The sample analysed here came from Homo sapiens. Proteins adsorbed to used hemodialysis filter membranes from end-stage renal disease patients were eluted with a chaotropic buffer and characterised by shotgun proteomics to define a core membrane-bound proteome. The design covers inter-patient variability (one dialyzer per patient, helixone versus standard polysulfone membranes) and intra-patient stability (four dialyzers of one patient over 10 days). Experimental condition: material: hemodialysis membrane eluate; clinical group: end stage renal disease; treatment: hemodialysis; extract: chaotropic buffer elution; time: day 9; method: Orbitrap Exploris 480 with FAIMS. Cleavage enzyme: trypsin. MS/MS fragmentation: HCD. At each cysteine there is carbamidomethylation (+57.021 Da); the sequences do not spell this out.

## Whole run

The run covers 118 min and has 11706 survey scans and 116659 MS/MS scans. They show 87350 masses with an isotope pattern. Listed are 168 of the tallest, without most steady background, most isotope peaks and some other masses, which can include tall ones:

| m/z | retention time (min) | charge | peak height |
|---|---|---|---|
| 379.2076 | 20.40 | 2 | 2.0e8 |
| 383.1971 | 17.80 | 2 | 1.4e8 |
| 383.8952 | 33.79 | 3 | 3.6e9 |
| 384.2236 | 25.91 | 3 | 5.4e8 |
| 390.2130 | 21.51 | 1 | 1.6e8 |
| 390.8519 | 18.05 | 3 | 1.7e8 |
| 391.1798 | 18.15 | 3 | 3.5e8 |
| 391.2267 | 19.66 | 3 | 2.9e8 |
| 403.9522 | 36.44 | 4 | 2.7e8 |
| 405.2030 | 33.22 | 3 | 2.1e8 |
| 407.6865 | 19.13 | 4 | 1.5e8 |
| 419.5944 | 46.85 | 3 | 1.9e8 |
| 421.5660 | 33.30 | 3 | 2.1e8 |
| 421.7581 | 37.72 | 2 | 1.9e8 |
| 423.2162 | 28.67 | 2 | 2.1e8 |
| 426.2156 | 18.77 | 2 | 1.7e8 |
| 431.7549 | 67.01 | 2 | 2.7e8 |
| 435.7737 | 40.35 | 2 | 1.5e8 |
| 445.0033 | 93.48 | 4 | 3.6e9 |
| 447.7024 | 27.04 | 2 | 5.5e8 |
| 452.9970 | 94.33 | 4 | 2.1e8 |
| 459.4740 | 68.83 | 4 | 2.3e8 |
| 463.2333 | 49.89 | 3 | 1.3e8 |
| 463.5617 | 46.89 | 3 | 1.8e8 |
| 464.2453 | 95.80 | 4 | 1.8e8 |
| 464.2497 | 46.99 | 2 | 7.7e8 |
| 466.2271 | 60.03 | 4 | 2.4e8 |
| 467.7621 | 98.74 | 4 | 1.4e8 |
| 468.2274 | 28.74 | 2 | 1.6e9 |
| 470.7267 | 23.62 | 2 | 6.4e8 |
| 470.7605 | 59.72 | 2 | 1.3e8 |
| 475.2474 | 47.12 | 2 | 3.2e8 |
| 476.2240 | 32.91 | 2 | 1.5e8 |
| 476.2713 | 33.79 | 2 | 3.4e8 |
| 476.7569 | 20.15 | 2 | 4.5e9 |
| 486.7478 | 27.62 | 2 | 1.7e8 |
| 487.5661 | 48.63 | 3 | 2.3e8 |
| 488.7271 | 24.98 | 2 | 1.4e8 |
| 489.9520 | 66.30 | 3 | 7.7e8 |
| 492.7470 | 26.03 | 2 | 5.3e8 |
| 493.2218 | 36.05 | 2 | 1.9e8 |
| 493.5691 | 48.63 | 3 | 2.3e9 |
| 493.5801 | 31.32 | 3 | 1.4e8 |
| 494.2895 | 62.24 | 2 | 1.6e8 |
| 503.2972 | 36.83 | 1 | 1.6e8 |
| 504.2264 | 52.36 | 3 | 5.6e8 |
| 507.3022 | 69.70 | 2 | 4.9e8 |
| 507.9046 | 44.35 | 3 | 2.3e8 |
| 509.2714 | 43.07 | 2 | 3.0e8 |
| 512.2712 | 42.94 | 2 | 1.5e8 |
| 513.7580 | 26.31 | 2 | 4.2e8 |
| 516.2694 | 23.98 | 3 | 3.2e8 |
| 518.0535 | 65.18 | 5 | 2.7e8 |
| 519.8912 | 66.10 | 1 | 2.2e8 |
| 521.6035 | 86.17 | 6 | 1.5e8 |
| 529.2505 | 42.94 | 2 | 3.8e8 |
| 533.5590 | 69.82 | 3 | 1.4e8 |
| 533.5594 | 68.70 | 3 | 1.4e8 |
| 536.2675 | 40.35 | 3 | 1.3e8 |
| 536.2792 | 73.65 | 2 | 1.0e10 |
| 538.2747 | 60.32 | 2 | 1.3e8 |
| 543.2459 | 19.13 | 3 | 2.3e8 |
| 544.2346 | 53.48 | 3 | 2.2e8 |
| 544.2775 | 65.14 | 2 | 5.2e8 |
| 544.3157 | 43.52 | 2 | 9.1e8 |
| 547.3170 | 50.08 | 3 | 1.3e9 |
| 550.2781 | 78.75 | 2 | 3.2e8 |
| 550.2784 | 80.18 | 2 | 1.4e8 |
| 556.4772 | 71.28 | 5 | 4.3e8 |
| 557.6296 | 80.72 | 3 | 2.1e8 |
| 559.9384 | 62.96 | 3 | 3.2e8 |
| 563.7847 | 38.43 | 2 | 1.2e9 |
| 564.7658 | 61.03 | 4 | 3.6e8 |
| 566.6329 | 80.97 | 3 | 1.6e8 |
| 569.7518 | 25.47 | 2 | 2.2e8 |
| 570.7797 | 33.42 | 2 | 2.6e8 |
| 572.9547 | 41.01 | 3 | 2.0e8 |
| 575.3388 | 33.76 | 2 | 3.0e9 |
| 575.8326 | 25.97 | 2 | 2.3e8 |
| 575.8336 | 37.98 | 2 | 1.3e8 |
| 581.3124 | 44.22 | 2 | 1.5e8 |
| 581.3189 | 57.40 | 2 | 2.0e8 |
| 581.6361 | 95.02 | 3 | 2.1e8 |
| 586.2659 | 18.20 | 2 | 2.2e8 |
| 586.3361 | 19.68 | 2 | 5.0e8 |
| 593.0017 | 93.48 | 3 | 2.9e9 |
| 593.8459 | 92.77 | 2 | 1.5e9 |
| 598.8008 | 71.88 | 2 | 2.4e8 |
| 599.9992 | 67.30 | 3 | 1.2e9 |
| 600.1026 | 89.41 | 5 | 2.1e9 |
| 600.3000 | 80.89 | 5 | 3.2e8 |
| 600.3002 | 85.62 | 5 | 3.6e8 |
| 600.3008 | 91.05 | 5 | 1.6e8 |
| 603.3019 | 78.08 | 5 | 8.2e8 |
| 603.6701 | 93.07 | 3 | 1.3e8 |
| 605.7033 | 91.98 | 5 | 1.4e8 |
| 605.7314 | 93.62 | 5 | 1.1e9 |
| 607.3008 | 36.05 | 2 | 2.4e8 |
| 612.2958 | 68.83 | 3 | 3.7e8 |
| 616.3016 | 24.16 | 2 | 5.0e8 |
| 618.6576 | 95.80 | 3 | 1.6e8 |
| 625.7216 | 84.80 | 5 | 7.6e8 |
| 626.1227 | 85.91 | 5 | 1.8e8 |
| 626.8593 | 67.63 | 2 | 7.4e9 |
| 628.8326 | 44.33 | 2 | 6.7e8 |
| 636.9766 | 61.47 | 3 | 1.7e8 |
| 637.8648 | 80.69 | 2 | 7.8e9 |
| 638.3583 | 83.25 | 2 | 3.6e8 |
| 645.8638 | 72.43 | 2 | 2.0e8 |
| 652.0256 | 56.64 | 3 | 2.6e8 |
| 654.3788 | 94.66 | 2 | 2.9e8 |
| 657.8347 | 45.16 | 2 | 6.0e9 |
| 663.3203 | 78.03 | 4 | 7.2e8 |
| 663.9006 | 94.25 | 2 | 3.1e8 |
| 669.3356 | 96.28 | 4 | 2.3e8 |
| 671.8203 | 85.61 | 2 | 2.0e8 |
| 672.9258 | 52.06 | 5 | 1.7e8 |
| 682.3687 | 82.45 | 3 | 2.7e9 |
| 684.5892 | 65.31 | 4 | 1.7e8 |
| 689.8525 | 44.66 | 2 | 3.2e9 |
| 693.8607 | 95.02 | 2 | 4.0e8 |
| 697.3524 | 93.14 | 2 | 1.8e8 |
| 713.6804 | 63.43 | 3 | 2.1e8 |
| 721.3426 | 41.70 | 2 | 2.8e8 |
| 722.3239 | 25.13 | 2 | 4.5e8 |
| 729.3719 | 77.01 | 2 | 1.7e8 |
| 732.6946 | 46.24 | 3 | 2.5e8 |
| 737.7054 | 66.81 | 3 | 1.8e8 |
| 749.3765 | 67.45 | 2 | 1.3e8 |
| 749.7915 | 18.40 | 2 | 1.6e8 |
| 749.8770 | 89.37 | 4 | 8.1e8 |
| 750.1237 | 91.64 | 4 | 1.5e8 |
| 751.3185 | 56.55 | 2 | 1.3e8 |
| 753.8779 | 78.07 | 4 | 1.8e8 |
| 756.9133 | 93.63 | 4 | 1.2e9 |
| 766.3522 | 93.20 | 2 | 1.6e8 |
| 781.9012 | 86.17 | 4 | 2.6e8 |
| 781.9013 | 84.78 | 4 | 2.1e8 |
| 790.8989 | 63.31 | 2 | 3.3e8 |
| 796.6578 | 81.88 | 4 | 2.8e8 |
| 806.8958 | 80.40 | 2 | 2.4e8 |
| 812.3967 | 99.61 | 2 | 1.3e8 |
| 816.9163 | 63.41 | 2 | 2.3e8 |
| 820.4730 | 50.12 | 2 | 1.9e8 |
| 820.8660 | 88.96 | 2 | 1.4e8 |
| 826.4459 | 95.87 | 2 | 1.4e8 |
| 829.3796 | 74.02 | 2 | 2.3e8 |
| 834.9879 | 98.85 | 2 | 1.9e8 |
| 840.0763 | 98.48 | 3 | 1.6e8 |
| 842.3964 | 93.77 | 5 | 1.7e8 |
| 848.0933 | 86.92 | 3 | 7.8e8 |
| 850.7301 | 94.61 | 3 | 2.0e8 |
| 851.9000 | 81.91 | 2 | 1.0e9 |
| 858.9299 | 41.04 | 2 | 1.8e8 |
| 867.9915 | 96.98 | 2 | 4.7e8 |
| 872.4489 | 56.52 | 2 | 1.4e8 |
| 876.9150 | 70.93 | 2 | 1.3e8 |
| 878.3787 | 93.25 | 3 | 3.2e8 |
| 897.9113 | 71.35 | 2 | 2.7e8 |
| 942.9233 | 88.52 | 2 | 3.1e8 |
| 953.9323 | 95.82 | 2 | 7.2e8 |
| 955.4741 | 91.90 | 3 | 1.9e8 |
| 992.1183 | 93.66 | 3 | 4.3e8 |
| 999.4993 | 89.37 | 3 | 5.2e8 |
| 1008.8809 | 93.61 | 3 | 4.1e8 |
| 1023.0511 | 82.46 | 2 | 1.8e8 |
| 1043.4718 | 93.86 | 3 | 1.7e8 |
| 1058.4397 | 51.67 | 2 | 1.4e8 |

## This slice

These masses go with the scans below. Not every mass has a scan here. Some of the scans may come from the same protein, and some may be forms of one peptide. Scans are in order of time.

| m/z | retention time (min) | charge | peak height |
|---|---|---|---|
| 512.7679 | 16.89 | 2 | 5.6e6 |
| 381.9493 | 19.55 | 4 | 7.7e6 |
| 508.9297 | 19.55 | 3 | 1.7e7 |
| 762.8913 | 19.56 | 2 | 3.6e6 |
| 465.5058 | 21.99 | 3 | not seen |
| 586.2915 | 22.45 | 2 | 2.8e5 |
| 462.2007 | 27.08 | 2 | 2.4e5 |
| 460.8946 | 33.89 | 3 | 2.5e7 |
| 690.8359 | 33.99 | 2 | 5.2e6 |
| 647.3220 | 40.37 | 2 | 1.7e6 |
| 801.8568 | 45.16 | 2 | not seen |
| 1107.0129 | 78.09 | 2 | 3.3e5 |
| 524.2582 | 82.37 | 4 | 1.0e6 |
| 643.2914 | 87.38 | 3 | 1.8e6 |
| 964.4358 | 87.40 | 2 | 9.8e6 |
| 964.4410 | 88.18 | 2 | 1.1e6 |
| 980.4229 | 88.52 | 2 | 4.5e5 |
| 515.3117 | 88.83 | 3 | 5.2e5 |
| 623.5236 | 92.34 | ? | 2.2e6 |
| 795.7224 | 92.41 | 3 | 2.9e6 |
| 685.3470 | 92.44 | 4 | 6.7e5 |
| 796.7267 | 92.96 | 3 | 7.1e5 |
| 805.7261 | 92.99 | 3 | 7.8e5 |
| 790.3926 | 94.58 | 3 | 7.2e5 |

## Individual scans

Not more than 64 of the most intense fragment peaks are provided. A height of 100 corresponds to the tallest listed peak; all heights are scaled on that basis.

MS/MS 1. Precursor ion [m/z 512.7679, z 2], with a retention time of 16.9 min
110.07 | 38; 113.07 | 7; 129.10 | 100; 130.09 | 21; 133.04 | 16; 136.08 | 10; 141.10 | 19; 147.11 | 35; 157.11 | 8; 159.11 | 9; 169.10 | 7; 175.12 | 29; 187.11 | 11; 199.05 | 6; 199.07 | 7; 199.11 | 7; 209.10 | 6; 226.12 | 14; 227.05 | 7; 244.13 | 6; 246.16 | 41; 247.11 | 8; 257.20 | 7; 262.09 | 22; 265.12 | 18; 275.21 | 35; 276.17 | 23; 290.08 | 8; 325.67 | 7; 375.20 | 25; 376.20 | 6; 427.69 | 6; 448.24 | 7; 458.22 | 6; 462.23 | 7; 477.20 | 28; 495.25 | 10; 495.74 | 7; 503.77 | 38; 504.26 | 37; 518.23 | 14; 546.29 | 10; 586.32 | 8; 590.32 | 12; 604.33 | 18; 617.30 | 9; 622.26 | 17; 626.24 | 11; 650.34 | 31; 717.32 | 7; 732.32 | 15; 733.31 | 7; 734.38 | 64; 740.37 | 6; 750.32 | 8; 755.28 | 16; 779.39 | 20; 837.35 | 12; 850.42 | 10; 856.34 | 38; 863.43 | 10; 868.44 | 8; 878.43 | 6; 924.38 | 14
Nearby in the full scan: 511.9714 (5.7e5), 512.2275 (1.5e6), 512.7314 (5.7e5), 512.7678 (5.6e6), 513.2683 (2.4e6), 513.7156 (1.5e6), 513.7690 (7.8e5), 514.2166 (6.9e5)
Top hit: RQLHDEAR - 95%
Assigned peaks: imm H (110.07), y1-H2O+ (157.11), y1+ (175.12), y2+ (246.16), b5++ (325.67), y3+ (375.20), precursor-H2O++ (503.77), precursor-NH3++ (504.26), b5+ (650.34), y6+ (740.37), b6+ (779.39), b7+ (850.42), y7+ (868.44)

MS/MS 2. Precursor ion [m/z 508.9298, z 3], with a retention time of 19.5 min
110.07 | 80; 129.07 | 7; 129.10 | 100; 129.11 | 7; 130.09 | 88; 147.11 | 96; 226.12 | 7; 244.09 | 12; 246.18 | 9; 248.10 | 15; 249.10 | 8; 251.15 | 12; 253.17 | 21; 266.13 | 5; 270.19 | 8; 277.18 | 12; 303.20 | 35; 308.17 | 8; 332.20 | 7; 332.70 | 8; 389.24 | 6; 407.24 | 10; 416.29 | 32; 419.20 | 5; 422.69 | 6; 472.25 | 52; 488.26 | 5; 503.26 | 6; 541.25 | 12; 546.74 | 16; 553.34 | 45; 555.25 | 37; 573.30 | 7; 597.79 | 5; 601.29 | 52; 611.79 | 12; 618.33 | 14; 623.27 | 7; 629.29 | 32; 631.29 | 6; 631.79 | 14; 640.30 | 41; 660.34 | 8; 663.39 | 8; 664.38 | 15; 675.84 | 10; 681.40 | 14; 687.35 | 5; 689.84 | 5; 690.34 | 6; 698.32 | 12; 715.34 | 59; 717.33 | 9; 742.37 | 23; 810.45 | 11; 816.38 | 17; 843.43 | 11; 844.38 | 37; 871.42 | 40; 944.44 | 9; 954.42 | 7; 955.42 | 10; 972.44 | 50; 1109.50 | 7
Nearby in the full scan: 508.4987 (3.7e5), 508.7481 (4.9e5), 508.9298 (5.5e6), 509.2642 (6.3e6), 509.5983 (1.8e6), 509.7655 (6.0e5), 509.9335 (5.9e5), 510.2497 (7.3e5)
Top hit: LRSDENEQHLGVK - 99%
Assigned peaks: imm H (110.07), y1-H2O+ (129.10), imm R (129.11), y1-NH3+ (130.09), y1+ (147.11), int(EN) (244.09), y2+ (246.18), int(HL) (251.15), b2-NH3+ (253.17), int(QH) (266.13), b2+ (270.19), y5++ (277.18), y3+ (303.20), int(HLG) (308.17), y6-NH3++ (332.70), int(HLGV) (407.24), y4+ (416.29), y11+++ (419.20), b7++ (422.69), b4+ (472.25), precursor-NH3+++ (503.26), b9-NH3++ (546.74), y5+ (553.34), b9++ (555.25), a5+ (573.30), b5+ (601.29), b10++ (611.79), b11-NH3++ (631.79), b11++ (640.30), y6-NH3+ (664.38), y6+ (681.40), b12++ (689.84), b6+ (715.34), y7+ (810.45), a7+ (816.38), b7+ (844.38), a8+ (944.44), b8-H2O+ (954.42), b8-NH3+ (955.42), b8+ (972.44), b9+ (1109.50)

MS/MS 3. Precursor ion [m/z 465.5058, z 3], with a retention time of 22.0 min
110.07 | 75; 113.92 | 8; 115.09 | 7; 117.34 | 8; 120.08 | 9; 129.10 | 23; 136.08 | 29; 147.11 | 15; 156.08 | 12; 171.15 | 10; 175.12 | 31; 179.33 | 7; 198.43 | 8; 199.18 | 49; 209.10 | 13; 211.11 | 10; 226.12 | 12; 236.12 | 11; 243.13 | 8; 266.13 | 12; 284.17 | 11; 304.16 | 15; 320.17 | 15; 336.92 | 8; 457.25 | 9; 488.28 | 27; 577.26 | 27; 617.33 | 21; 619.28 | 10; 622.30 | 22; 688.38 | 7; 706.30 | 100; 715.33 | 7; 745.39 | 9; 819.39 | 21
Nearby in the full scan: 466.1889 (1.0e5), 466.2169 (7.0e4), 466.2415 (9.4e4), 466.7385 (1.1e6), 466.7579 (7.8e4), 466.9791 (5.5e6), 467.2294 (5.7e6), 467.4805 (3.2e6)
Top hit: unidentified

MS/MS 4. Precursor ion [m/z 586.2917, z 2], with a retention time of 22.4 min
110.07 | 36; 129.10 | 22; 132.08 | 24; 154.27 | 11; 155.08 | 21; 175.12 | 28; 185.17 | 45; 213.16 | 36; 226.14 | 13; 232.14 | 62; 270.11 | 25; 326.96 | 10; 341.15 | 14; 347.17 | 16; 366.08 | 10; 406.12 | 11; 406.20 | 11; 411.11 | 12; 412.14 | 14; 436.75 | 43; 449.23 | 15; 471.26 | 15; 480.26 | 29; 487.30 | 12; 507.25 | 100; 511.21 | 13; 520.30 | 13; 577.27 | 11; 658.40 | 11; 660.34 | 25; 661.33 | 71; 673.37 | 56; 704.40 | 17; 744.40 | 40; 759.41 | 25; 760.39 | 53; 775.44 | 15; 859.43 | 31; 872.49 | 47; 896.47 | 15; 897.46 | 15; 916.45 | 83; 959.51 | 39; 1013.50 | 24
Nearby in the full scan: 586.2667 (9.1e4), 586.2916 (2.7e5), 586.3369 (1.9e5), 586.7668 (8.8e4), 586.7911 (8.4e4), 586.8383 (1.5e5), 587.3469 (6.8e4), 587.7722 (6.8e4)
Top hit: ASPGDAGEQAIR - 99%
Assigned peaks: y1+ (175.12), int(PGD) (270.11), int(PGDA) (341.15), y4+ (487.30), y10++ (507.25), y6+ (673.37), y7+ (744.40), y8+ (859.43), y9+ (916.45), y10+ (1013.50)

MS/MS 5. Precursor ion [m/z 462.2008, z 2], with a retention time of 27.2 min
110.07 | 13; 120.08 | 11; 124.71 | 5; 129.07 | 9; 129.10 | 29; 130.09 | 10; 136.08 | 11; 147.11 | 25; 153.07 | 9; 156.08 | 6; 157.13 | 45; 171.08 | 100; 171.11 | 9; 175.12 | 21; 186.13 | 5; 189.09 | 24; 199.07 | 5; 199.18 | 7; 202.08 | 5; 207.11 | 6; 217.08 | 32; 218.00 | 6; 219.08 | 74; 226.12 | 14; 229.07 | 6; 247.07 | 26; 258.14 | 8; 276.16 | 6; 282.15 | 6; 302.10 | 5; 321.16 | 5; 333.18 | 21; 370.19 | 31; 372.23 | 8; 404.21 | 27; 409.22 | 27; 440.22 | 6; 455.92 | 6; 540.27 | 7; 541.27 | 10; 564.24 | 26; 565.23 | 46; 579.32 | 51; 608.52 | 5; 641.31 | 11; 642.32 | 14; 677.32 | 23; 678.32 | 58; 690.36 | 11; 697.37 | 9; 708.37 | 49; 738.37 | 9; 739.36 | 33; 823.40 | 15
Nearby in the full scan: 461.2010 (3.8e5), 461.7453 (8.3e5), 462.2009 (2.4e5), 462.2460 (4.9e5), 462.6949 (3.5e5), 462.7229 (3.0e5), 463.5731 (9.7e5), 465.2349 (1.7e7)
Top hit: DMICAGEK - 99%
Assigned peaks: y1-H2O+ (129.10), y1-NH3+ (130.09), y1+ (147.11), a2+ (219.08), b2-H2O+ (229.07), b2+ (247.07), y2-H2O+ (258.14), y2+ (276.16), y3+ (333.18), y4+ (404.21), y5+ (564.24), y6+ (677.32)
Likely also present: TDEGIAYR, 2+, precursor 462.72. Ions: y1+ (175.12), b2+ (217.08), y3+ (409.22), y5+ (579.32), y6+ (708.37), y7+ (823.40)

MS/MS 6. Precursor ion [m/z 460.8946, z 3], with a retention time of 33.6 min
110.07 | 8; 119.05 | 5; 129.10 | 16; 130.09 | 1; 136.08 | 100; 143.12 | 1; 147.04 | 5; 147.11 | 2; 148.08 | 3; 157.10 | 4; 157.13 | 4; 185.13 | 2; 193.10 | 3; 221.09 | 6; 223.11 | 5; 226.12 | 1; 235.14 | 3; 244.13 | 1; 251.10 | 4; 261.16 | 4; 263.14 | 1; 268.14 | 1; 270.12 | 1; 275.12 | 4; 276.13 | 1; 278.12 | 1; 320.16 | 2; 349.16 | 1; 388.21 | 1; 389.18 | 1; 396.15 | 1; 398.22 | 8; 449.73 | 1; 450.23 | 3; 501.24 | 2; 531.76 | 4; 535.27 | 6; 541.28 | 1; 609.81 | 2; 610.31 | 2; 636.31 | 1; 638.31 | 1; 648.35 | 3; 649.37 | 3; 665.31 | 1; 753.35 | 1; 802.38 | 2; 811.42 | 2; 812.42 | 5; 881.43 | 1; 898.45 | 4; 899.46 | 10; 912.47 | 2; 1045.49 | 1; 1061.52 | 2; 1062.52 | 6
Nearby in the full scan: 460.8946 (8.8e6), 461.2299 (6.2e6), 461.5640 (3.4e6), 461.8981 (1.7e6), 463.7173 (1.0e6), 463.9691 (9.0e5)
Top hit: YGVYSYIHHNK - 99%
Assigned peaks: imm H (110.07), y1-H2O+ (129.10), y1-NH3+ (130.09), imm Y (136.08), y1+ (147.11), int(GV) (157.10), a2+ (193.10), b2+ (221.09), int(YS-CO) (223.11), int(VY-CO) (235.14), y2-NH3+ (244.13), int(YS) (251.10), y2+ (261.16), int(VY) (263.14), y4++ (268.14), int(HH) (275.12), b3+ (320.16), int(IHH) (388.21), y3+ (398.22), y7++ (449.73), y4+ (535.27), y6+ (811.42), y7-NH3+ (881.43), y7+ (898.45), y8+ (1061.52)

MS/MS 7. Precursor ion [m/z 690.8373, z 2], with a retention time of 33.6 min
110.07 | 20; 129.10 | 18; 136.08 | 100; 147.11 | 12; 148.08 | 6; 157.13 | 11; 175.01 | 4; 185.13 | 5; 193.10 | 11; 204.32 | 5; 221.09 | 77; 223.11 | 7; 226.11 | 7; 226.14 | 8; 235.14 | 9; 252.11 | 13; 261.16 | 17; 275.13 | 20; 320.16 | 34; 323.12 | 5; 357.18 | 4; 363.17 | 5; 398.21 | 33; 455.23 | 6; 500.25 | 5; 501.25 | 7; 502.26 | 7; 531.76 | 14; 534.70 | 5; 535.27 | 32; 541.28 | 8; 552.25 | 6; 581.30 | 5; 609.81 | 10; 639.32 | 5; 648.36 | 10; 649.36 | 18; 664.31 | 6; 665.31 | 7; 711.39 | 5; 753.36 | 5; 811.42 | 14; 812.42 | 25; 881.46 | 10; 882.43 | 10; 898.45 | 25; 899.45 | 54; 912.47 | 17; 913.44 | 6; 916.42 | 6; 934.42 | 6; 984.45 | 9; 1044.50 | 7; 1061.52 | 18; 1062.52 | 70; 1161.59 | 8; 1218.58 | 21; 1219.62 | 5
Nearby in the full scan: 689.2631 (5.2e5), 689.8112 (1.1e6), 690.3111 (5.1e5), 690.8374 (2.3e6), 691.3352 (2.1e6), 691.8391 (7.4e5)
Same neutral mass as scan 6, in a different charge state and at about the same time. The peaks in common include that scan's b3+, y1+, y2+, y3+, y4+, y6+, y7+ and y8+.
Top hit: YGVYSYIHHNK - 99%
Assigned peaks: imm H (110.07), y1-H2O+ (129.10), imm Y (136.08), y1+ (147.11), a2+ (193.10), b2+ (221.09), int(HN) (252.11), y2+ (261.16), b3+ (320.16), y3+ (398.21), y4+ (535.27), y5+ (648.36), y6+ (811.42), y7+ (898.45), y8+ (1061.52)

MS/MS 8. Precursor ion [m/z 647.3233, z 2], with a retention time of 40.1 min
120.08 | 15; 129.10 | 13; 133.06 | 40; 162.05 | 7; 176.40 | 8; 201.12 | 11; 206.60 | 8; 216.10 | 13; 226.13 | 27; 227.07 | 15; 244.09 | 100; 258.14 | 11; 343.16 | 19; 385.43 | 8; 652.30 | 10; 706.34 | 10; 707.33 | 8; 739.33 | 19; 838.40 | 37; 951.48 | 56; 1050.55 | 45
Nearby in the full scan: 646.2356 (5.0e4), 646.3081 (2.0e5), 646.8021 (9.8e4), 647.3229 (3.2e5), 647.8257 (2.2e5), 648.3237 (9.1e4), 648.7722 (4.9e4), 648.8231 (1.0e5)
Top hit: ENVLMSTNLTAT - 50%
Assigned peaks: a2+ (216.10), b2-NH3+ (227.07), b2+ (244.09), b3+ (343.16), y8+ (838.40), y9+ (951.48), y10+ (1050.55)

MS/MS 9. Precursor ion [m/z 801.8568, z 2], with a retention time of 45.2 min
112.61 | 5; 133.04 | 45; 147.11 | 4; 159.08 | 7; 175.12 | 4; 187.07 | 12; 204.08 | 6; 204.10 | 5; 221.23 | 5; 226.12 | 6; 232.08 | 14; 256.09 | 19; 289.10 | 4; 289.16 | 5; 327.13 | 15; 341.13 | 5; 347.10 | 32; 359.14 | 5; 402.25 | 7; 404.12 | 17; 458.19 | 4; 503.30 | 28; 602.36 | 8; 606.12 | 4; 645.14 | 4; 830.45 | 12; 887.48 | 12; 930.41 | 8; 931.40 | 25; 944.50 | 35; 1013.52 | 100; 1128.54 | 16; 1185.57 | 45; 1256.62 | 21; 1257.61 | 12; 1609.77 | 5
Top hit: DACAGDS(-h2o)GGPMVTLNR - 90%
Assigned peaks: imm C(cam) (133.04), a2+ (159.08), y1+ (175.12), b2+ (187.07), int(AC) (232.08), int(CAG) (289.10), y2+ (289.16), b3+ (347.10), y3+ (402.25), int(CAGD) (404.12), y4+ (503.30), y5+ (602.36), y7+ (830.45), y8+ (887.48), y9+ (944.50), y10+ (1013.52), y11+ (1128.54), y12+ (1185.57), y13+ (1256.62)

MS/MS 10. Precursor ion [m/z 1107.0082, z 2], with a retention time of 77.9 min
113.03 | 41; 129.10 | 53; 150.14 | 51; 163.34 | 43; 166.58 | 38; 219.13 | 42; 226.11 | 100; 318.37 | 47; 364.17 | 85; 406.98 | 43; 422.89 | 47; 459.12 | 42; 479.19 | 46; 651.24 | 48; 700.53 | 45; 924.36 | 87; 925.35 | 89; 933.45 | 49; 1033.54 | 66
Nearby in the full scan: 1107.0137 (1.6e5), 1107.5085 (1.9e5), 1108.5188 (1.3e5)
Top hit: ERGQWYLVGTVSWGDDCGK - 90%
Assigned peaks: y1-H2O+ (129.10), y3+ (364.17), y4+ (479.19), y6+ (651.24), y8+ (924.36), b7+ (933.45)

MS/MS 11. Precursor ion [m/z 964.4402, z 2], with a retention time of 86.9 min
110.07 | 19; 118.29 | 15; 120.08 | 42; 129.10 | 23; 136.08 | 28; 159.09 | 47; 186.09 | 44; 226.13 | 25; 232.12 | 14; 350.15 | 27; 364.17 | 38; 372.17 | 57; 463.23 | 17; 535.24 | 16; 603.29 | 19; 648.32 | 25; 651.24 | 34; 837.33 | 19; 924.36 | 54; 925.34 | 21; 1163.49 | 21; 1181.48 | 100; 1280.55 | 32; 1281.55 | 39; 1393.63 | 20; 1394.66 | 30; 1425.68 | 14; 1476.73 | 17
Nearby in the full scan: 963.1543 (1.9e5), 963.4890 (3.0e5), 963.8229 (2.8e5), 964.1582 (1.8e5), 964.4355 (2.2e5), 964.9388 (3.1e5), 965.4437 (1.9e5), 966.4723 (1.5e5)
Against scan 10, this peptide measures about 285.14 Da lighter. Shared peaks include scan 10's y3+, y6+ and y8+. Moved by the same mass: that scan's b7+ to 648.32 (b5+ here).
Top hit: GQWYLVGTVSWGDDCGK - 99%
Assigned peaks: y1-H2O+ (129.10), imm Y (136.08), imm W (159.09), b2+ (186.09), int(WY) (350.15), y3+ (364.17), b3+ (372.17), int(WYL) (463.23), b4+ (535.24), b5+ (648.32), y6+ (651.24), y7+ (837.33), y8+ (924.36), y11-H2O+ (1163.49), y11+ (1181.48), y12+ (1280.55), y12+ isotope (1281.55), y13+ (1393.63)

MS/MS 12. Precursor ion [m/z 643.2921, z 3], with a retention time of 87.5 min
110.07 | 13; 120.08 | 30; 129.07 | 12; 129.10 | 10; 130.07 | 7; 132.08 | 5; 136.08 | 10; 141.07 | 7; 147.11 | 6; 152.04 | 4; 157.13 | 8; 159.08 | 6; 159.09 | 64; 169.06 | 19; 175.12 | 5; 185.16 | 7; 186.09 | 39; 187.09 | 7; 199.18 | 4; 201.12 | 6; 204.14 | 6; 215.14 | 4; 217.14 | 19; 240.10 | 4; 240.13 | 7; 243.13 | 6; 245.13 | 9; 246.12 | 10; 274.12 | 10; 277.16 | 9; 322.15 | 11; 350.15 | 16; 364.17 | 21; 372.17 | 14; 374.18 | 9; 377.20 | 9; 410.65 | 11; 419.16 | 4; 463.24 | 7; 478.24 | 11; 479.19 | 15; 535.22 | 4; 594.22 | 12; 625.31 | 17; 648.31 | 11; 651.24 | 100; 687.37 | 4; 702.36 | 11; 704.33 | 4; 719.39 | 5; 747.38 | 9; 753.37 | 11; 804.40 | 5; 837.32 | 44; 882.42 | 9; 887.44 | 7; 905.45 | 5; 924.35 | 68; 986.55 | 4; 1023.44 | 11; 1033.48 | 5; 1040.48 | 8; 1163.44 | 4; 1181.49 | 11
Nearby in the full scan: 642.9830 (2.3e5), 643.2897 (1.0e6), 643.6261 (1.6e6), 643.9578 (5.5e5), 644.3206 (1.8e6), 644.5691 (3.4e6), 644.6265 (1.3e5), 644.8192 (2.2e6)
The same neutral mass as scan 11, at another charge. The peaks in common include scan 11's b2+, b3+, b5+, y3+, y6+, y7+, y8+ and y11+.
Top hit: GQWYLVGTVSWGDDCGK - 99%
Assigned peaks: y1-H2O+ (129.10), imm Y (136.08), int(GT-H2O) (141.07), y1+ (147.11), int(GT) (159.08), imm W (159.09), b2-NH3+ (169.06), b2+ (186.09), int(TV) (201.12), y2+ (204.14), y4++ (240.10), int(SW-CO) (246.12), int(SW) (274.12), int(YL) (277.16), int(WY-CO) (322.15), int(WY) (350.15), y3+ (364.17), b3+ (372.17), y7-NH3++ (410.65), y7++ (419.16), int(WYL) (463.24), y4+ (479.19), b4+ (535.22), y5+ (594.22), b5+ (648.31), y6+ (651.24), a6+ (719.39), b6+ (747.38), b7+ (804.40), y7+ (837.32), b8-H2O+ (887.44), b8+ (905.45), y8+ (924.35), y11+ (1181.49)

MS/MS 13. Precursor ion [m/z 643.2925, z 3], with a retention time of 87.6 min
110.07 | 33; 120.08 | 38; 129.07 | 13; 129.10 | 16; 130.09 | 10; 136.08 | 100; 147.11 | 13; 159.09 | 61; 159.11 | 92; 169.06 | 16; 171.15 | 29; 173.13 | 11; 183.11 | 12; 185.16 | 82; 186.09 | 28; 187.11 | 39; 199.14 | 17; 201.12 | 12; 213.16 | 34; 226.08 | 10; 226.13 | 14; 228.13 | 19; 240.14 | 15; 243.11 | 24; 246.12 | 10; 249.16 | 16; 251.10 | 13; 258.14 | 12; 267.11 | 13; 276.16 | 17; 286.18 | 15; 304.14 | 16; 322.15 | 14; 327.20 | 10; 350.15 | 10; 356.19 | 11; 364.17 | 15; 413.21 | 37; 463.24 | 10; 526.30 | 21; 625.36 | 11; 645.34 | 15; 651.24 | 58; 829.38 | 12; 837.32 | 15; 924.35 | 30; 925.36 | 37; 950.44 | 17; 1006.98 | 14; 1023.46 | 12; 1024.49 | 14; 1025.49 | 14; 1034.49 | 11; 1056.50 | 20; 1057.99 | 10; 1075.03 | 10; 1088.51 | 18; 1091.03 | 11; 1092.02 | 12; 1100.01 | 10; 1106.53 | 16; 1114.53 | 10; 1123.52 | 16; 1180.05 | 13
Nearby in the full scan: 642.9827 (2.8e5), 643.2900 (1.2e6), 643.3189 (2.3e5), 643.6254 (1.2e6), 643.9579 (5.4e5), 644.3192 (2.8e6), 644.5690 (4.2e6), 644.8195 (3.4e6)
Same precursor as scan 12 and at about the same time. The peaks in common include that scan's b2+, y1+, y3+, y6+, y7+ and y8+.
Top hit: GQWYLVGTVSWGDDCGK - 90%
Assigned peaks: y1-H2O+ (129.10), y1-NH3+ (130.09), imm Y (136.08), y1+ (147.11), imm W (159.09), b2-NH3+ (169.06), b2+ (186.09), y2-NH3+ (187.11), int(VGT) (258.14), y3+ (364.17), int(WYL) (463.24), y6+ (651.24), y7+ (837.32), y8+ (924.35)

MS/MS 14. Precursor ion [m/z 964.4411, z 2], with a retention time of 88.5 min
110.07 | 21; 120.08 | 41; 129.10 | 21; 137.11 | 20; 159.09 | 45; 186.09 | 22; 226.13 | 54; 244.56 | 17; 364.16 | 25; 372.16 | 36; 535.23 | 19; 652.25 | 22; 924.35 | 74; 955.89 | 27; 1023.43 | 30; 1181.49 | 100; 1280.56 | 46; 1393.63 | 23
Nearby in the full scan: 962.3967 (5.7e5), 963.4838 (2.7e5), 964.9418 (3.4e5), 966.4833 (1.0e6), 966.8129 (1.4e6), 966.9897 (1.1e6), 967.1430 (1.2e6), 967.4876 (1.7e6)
The same precursor as scan 11, but 2 min later. The peaks in common include scan 11's b2+, b3+, b4+, y3+, y8+, y11+, y12+ and y13+.
Top hit: GQWYLVGTVSWGDDCGK - 99%
Assigned peaks: y1-H2O+ (129.10), imm W (159.09), b2+ (186.09), y3+ (364.16), b3+ (372.16), b4+ (535.23), y8+ (924.35), y9+ (1023.43), y11+ (1181.49), y12+ (1280.56), y13+ (1393.63)

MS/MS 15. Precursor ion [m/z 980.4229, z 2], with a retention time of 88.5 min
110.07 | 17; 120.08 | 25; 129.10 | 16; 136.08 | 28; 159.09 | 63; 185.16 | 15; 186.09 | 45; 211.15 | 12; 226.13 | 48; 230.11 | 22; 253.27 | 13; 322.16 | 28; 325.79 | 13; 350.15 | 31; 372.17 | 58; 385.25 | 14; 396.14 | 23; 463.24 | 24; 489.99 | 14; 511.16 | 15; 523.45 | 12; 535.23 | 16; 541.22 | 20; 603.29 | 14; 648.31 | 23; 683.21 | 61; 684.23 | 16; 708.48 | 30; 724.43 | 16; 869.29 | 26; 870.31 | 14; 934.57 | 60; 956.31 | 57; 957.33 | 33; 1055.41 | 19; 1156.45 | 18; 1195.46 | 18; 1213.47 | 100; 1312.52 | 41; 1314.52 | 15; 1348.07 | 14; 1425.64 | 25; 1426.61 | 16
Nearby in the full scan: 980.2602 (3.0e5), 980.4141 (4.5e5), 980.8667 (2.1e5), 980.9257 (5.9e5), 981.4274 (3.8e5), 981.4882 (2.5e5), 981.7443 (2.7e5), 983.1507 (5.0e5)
Top hit: GQWYLVGTVSW(diox)GDDCGK - 35%
Assigned peaks: y1-H2O+ (129.10), imm Y (136.08), imm W (159.09), b2+ (186.09), b3+ (372.17), int(WYL) (463.24), b4+ (535.23), b5+ (648.31), y9+ (1055.41), y10+ (1156.45), y11-H2O+ (1195.46), y11+ (1213.47), y13+ (1425.64)

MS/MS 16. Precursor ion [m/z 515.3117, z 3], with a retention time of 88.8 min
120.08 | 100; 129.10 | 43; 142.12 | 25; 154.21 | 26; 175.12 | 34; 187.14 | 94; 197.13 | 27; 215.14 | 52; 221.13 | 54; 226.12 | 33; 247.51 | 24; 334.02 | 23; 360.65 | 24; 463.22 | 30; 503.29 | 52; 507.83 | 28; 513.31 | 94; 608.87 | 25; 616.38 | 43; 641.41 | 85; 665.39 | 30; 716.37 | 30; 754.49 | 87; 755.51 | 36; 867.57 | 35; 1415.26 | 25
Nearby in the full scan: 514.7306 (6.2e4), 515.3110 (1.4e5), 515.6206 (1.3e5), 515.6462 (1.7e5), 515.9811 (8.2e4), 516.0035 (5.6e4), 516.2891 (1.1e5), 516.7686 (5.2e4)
Top hit: LTLSDFLIKPIQR - 99%
Assigned peaks: imm F (120.08), y1+ (175.12), a2+ (187.14), b2-H2O+ (197.13), b2+ (215.14), y8++ (507.83), y4+ (513.31), y10++ (608.87), y5+ (641.41), y11++ (665.39), y6+ (754.49), y7+ (867.57)

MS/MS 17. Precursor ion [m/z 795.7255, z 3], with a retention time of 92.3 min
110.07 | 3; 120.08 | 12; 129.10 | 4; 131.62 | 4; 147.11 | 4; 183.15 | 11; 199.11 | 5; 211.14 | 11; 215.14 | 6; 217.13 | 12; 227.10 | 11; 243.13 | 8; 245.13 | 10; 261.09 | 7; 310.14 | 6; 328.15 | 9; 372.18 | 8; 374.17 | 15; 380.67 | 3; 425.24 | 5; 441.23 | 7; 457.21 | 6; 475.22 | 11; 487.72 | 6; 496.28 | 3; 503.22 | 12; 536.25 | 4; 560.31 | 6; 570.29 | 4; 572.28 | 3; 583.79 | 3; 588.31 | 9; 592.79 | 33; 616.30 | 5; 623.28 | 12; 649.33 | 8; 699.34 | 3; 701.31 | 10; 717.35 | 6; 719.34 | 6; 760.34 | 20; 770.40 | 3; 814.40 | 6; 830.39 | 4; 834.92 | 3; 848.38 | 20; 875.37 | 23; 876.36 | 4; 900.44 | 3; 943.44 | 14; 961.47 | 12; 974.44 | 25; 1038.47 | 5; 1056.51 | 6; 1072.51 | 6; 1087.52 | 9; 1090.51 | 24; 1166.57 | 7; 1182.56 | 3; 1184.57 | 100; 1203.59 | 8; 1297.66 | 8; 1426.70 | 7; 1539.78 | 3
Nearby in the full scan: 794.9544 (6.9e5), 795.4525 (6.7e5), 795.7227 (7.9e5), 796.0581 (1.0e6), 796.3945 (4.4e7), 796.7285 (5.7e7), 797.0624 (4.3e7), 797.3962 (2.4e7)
Top hit: FPETLM(ox)E(-h2o)IEIPIVDHSTCQK - 75% or FPET(-h2o)LM(ox)EIEIPIVDHSTCQK - 10%
Assigned peaks under the best match: imm H (110.07), imm F (120.08), y1-H2O+ (129.10), y1+ (147.11), int(IP-CO) (183.15), int(PE-CO) (199.11), int(IP) (211.14), int(TL) (215.14), a2+ (217.13), int(PE) (227.10), int(IE) (243.13), b2+ (245.13), int(PET-H2O) (310.14), int(PET) (328.15), b3+ (374.17), y6++ (380.67), int(PIVD) (425.24), int(PETL) (441.23), b4-H2O+ (457.21), b4+ (475.22), y8++ (487.72), y4+ (536.25), a5+ (560.31), b5-H2O+ (570.29), y10-H2O++ (583.79), b5+ (588.31), y10++ (592.79), y5+ (623.28), y11++ (649.33), y6+ (760.34), y13++ (770.40), y7+ (875.37), y8+ (974.44), y9+ (1087.52), y10-H2O+ (1166.57), y10+ (1184.57), y11+ (1297.66), y12+ (1426.70), y13+ (1539.78)

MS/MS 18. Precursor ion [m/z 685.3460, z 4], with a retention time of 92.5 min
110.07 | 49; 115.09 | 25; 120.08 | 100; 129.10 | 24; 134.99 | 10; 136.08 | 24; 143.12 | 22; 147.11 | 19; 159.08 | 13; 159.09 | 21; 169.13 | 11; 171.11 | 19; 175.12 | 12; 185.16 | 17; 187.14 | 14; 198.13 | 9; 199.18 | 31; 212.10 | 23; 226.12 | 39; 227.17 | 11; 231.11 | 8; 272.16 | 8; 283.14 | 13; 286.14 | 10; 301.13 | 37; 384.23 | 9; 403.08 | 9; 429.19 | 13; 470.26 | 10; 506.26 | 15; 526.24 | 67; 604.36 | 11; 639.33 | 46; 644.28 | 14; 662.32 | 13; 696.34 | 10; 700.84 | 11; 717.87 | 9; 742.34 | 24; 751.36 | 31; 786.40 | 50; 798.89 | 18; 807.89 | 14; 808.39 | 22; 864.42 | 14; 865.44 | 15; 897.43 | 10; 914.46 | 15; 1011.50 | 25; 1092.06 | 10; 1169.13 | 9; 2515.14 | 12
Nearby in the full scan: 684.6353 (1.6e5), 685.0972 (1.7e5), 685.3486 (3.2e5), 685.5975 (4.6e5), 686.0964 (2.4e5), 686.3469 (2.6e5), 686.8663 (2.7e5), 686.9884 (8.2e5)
Top hit: YHQYIVECHGITLLPQFLGMYR - 99%
Assigned peaks: imm H (110.07), imm F (120.08), imm Y (136.08), int(GI-CO) (143.12), int(GI) (171.11), y1+ (175.12), int(LL-CO) (199.18), int(LL) (227.17), int(GIT) (272.16), b2+ (301.13), b3+ (429.19), y8++ (506.26), y4+ (526.24), y5+ (639.33), b10++ (644.28), b11++ (700.84), b12-H2O++ (742.34), b12++ (751.36), y6+ (786.40), b13-H2O++ (798.89), b13++ (807.89), b13++ isotope (808.39), b14++ (864.42), y7-NH3+ (897.43), y7+ (914.46), y8+ (1011.50)

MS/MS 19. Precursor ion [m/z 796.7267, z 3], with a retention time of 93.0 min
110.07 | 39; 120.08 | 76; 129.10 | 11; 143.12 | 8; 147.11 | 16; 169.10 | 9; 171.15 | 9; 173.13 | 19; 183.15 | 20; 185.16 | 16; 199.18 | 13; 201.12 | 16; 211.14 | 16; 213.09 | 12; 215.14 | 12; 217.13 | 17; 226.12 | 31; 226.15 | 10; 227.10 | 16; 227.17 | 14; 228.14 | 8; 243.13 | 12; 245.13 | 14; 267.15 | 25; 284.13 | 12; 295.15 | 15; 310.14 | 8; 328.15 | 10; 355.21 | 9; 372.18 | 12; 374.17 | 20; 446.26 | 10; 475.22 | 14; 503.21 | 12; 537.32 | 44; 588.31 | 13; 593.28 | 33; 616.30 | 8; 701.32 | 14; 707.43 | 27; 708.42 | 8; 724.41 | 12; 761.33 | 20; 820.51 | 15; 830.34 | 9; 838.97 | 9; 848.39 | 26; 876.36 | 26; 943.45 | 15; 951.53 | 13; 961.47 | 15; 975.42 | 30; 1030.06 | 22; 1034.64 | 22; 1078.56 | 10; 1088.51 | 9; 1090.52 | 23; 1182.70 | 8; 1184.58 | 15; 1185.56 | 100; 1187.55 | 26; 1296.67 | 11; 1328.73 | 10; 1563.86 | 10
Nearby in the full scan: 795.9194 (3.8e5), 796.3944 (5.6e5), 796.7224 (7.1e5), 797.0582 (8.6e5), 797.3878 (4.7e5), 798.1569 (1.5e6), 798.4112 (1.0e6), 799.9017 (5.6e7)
Top hit: FPETLMEIEIPIVDHSTCQ(deam)K - 85%
Assigned peaks: imm H (110.07), imm F (120.08), y1-H2O+ (129.10), y1+ (147.11), int(IP-CO) (183.15), int(IP) (211.14), int(TL) (215.14), a2+ (217.13), int(PE) (227.10), int(EI) (243.13), b2+ (245.13), int(PET-H2O) (310.14), int(PET) (328.15), int(EIE) (372.18), b3+ (374.17), b4+ (475.22), b5+ (588.31), y10++ (593.28), int(PETLME) (701.32), y6+ (761.33), b7+ (848.39), y7+ (876.36), b8+ (961.47), y8+ (975.42), y9+ (1088.51), b9+ (1090.52), y10+ (1185.56)

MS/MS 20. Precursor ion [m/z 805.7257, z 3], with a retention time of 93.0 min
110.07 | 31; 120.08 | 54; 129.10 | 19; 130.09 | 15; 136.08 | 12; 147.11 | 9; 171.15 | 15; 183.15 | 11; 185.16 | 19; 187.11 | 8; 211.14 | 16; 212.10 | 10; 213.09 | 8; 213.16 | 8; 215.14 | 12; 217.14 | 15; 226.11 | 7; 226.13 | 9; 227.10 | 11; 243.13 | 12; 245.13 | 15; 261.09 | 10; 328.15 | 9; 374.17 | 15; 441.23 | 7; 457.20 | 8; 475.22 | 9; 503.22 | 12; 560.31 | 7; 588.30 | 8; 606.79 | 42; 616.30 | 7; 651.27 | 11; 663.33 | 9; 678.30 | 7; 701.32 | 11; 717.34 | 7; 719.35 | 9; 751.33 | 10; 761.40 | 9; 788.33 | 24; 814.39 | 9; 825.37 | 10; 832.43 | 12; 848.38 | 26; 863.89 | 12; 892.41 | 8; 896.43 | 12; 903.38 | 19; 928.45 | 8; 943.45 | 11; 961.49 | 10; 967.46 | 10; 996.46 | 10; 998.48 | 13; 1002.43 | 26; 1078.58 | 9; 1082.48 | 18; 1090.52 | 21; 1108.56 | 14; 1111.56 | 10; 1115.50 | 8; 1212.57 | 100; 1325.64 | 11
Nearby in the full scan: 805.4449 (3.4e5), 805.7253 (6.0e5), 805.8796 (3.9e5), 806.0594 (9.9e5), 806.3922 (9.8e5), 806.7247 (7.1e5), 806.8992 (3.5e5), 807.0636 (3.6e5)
Against scan 19, the neutral mass is about 27.00 Da heavier. The peaks in common include scan 19's b2+, b3+, b4+, b5+, b7+, b8+, b9+ and y1+. Moved by the same mass, divided by the ion's charge: scan 19's y6+ to 788.33, y8+ to 1002.43, y9+ to 1115.50, y10+ to 1212.57, y10++ to 606.79.
Top hit: FPETLMEIEIPIVDHS(fo)TCQK - 55% or FPETLMEIEIPIVDHST(fo)CQK - 30%
Assigned peaks under the best match: imm H (110.07), imm F (120.08), y1-H2O+ (129.10), y1-NH3+ (130.09), y1+ (147.11), int(IP-CO) (183.15), int(IV-CO) (185.16), int(IP) (211.14), int(IV) (213.16), int(TL) (215.14), a2+ (217.14), int(PE) (227.10), int(EI) (243.13), b2+ (245.13), int(ME) (261.09), int(PET) (328.15), b3+ (374.17), int(PETL) (441.23), b4-H2O+ (457.20), b4+ (475.22), int(MEIE) (503.22), a5+ (560.31), b5+ (588.30), y10++ (606.79), y5+ (651.27), y11++ (663.33), int(PETLME) (701.32), b6+ (719.35), y6+ (788.33), b7+ (848.38), y7+ (903.38), b8-H2O+ (943.45), b8+ (961.49), y8+ (1002.43), b9+ (1090.52), y9+ (1115.50), y10+ (1212.57), y11+ (1325.64)

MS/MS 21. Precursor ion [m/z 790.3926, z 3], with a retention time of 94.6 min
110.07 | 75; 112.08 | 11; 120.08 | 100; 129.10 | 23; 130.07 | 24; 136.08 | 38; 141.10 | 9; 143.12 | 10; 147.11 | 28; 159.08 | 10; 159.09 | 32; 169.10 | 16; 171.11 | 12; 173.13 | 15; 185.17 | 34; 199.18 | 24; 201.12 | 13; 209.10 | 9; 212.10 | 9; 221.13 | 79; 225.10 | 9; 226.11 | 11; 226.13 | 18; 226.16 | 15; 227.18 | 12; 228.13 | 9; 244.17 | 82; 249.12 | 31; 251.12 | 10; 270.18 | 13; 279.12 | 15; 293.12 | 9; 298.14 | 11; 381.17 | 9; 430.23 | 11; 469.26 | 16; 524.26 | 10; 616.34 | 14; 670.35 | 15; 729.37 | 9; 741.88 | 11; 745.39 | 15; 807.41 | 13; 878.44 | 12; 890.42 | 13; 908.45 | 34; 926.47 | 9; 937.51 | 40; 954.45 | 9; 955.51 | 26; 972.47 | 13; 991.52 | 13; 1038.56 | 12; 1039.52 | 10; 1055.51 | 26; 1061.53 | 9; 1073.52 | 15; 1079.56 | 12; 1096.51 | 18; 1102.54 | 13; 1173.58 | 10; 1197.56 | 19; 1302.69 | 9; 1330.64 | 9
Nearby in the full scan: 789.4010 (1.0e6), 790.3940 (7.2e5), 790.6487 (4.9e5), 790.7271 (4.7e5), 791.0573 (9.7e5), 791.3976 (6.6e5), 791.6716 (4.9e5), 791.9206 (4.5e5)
Top hit: TFMVIHGWTVTGMYESWVPK - 99%
Assigned peaks: imm H (110.07), imm F (120.08), y1-H2O+ (129.10), imm Y (136.08), y1+ (147.11), int(TG) (159.08), imm W (159.09), int(TV-CO) (173.13), int(TV) (201.12), a2+ (221.13), y2-H2O+ (226.16), y2+ (244.17), b2+ (249.12), int(FM-CO) (251.12), int(FM) (279.12), int(HGW) (381.17), y5+ (616.34), b6+ (729.37), y6+ (745.39), y7+ (908.45), b8-H2O+ (954.45), b8+ (972.47), b9-H2O+ (1055.51), b9+ (1073.52), y9+ (1096.51), y10+ (1197.56), b12+ (1330.64)

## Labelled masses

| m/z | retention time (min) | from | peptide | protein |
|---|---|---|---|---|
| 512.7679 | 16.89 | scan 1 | RQLHDEAR | VCL |
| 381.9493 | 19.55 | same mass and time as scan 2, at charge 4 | LRSDENEQHLGVK | MASP1 |
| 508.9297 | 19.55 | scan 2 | LRSDENEQHLGVK | MASP1 |
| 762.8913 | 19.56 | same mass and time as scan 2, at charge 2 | LRSDENEQHLGVK | MASP1 |
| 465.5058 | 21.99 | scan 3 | unassigned | - |
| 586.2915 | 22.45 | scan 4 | ASPGDAGEQAIR | VCL |
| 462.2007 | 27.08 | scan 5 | DMICAGEK | MASP1 |
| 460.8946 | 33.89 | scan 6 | YGVYSYIHHNK | MASP1 |
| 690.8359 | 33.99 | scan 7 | YGVYSYIHHNK | MASP1 |
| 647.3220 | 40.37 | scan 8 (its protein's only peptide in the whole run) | ENVLMSTNLTAT (only a guess) | TENM1, if the peptide is right (rests on one peptide) |
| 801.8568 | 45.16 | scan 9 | DACAGDS(-h2o)GGPMVTLNR | MASP1 |
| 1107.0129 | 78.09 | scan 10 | ERGQWYLVGTVSWGDDCGK | MASP1 |
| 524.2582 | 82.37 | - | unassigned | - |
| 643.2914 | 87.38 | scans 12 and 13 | GQWYLVGTVSWGDDCGK | MASP1 |
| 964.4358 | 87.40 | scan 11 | GQWYLVGTVSWGDDCGK | MASP1 |
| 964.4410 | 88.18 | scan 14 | GQWYLVGTVSWGDDCGK | MASP1 |
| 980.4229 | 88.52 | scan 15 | GQWYLVGTVSW(diox)GDDCGK (only a guess) | MASP1, if the peptide is right |
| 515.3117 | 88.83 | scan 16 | LTLSDFLIKPIQR | KALRN |
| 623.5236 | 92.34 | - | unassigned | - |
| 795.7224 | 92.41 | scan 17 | FPETLM(ox)E(-h2o)IEIPIVDHSTCQK (site uncertain) | MASP1 |
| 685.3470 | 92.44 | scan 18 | YHQYIVECHGITLLPQFLGMYR | PIP4K2A |
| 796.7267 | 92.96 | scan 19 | FPETLMEIEIPIVDHSTCQ(deam)K | MASP1 |
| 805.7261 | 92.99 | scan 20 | FPETLMEIEIPIVDHS(fo)TCQK (site uncertain) | MASP1 |
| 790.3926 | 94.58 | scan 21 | TFMVIHGWTVTGMYESWVPK | LPL |

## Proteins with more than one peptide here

- Scans 1 and 4: 2 peptides of Vinculin (VCL, P18206). These scans cover residues 289-300 and 903-910 of its 1134 residues.
- Scans 2, 5, 6, 7, 9, 10, 11, 12, 13, 14, 17, 19 and 20: 7 peptides of Mannan-binding lectin serine protease 1 (MASP1, P48740). These scans cover residues 524-536, 597-616, 628-635, 640-674 and 678-688 of its 699 residues. Scan 15 may belong here too.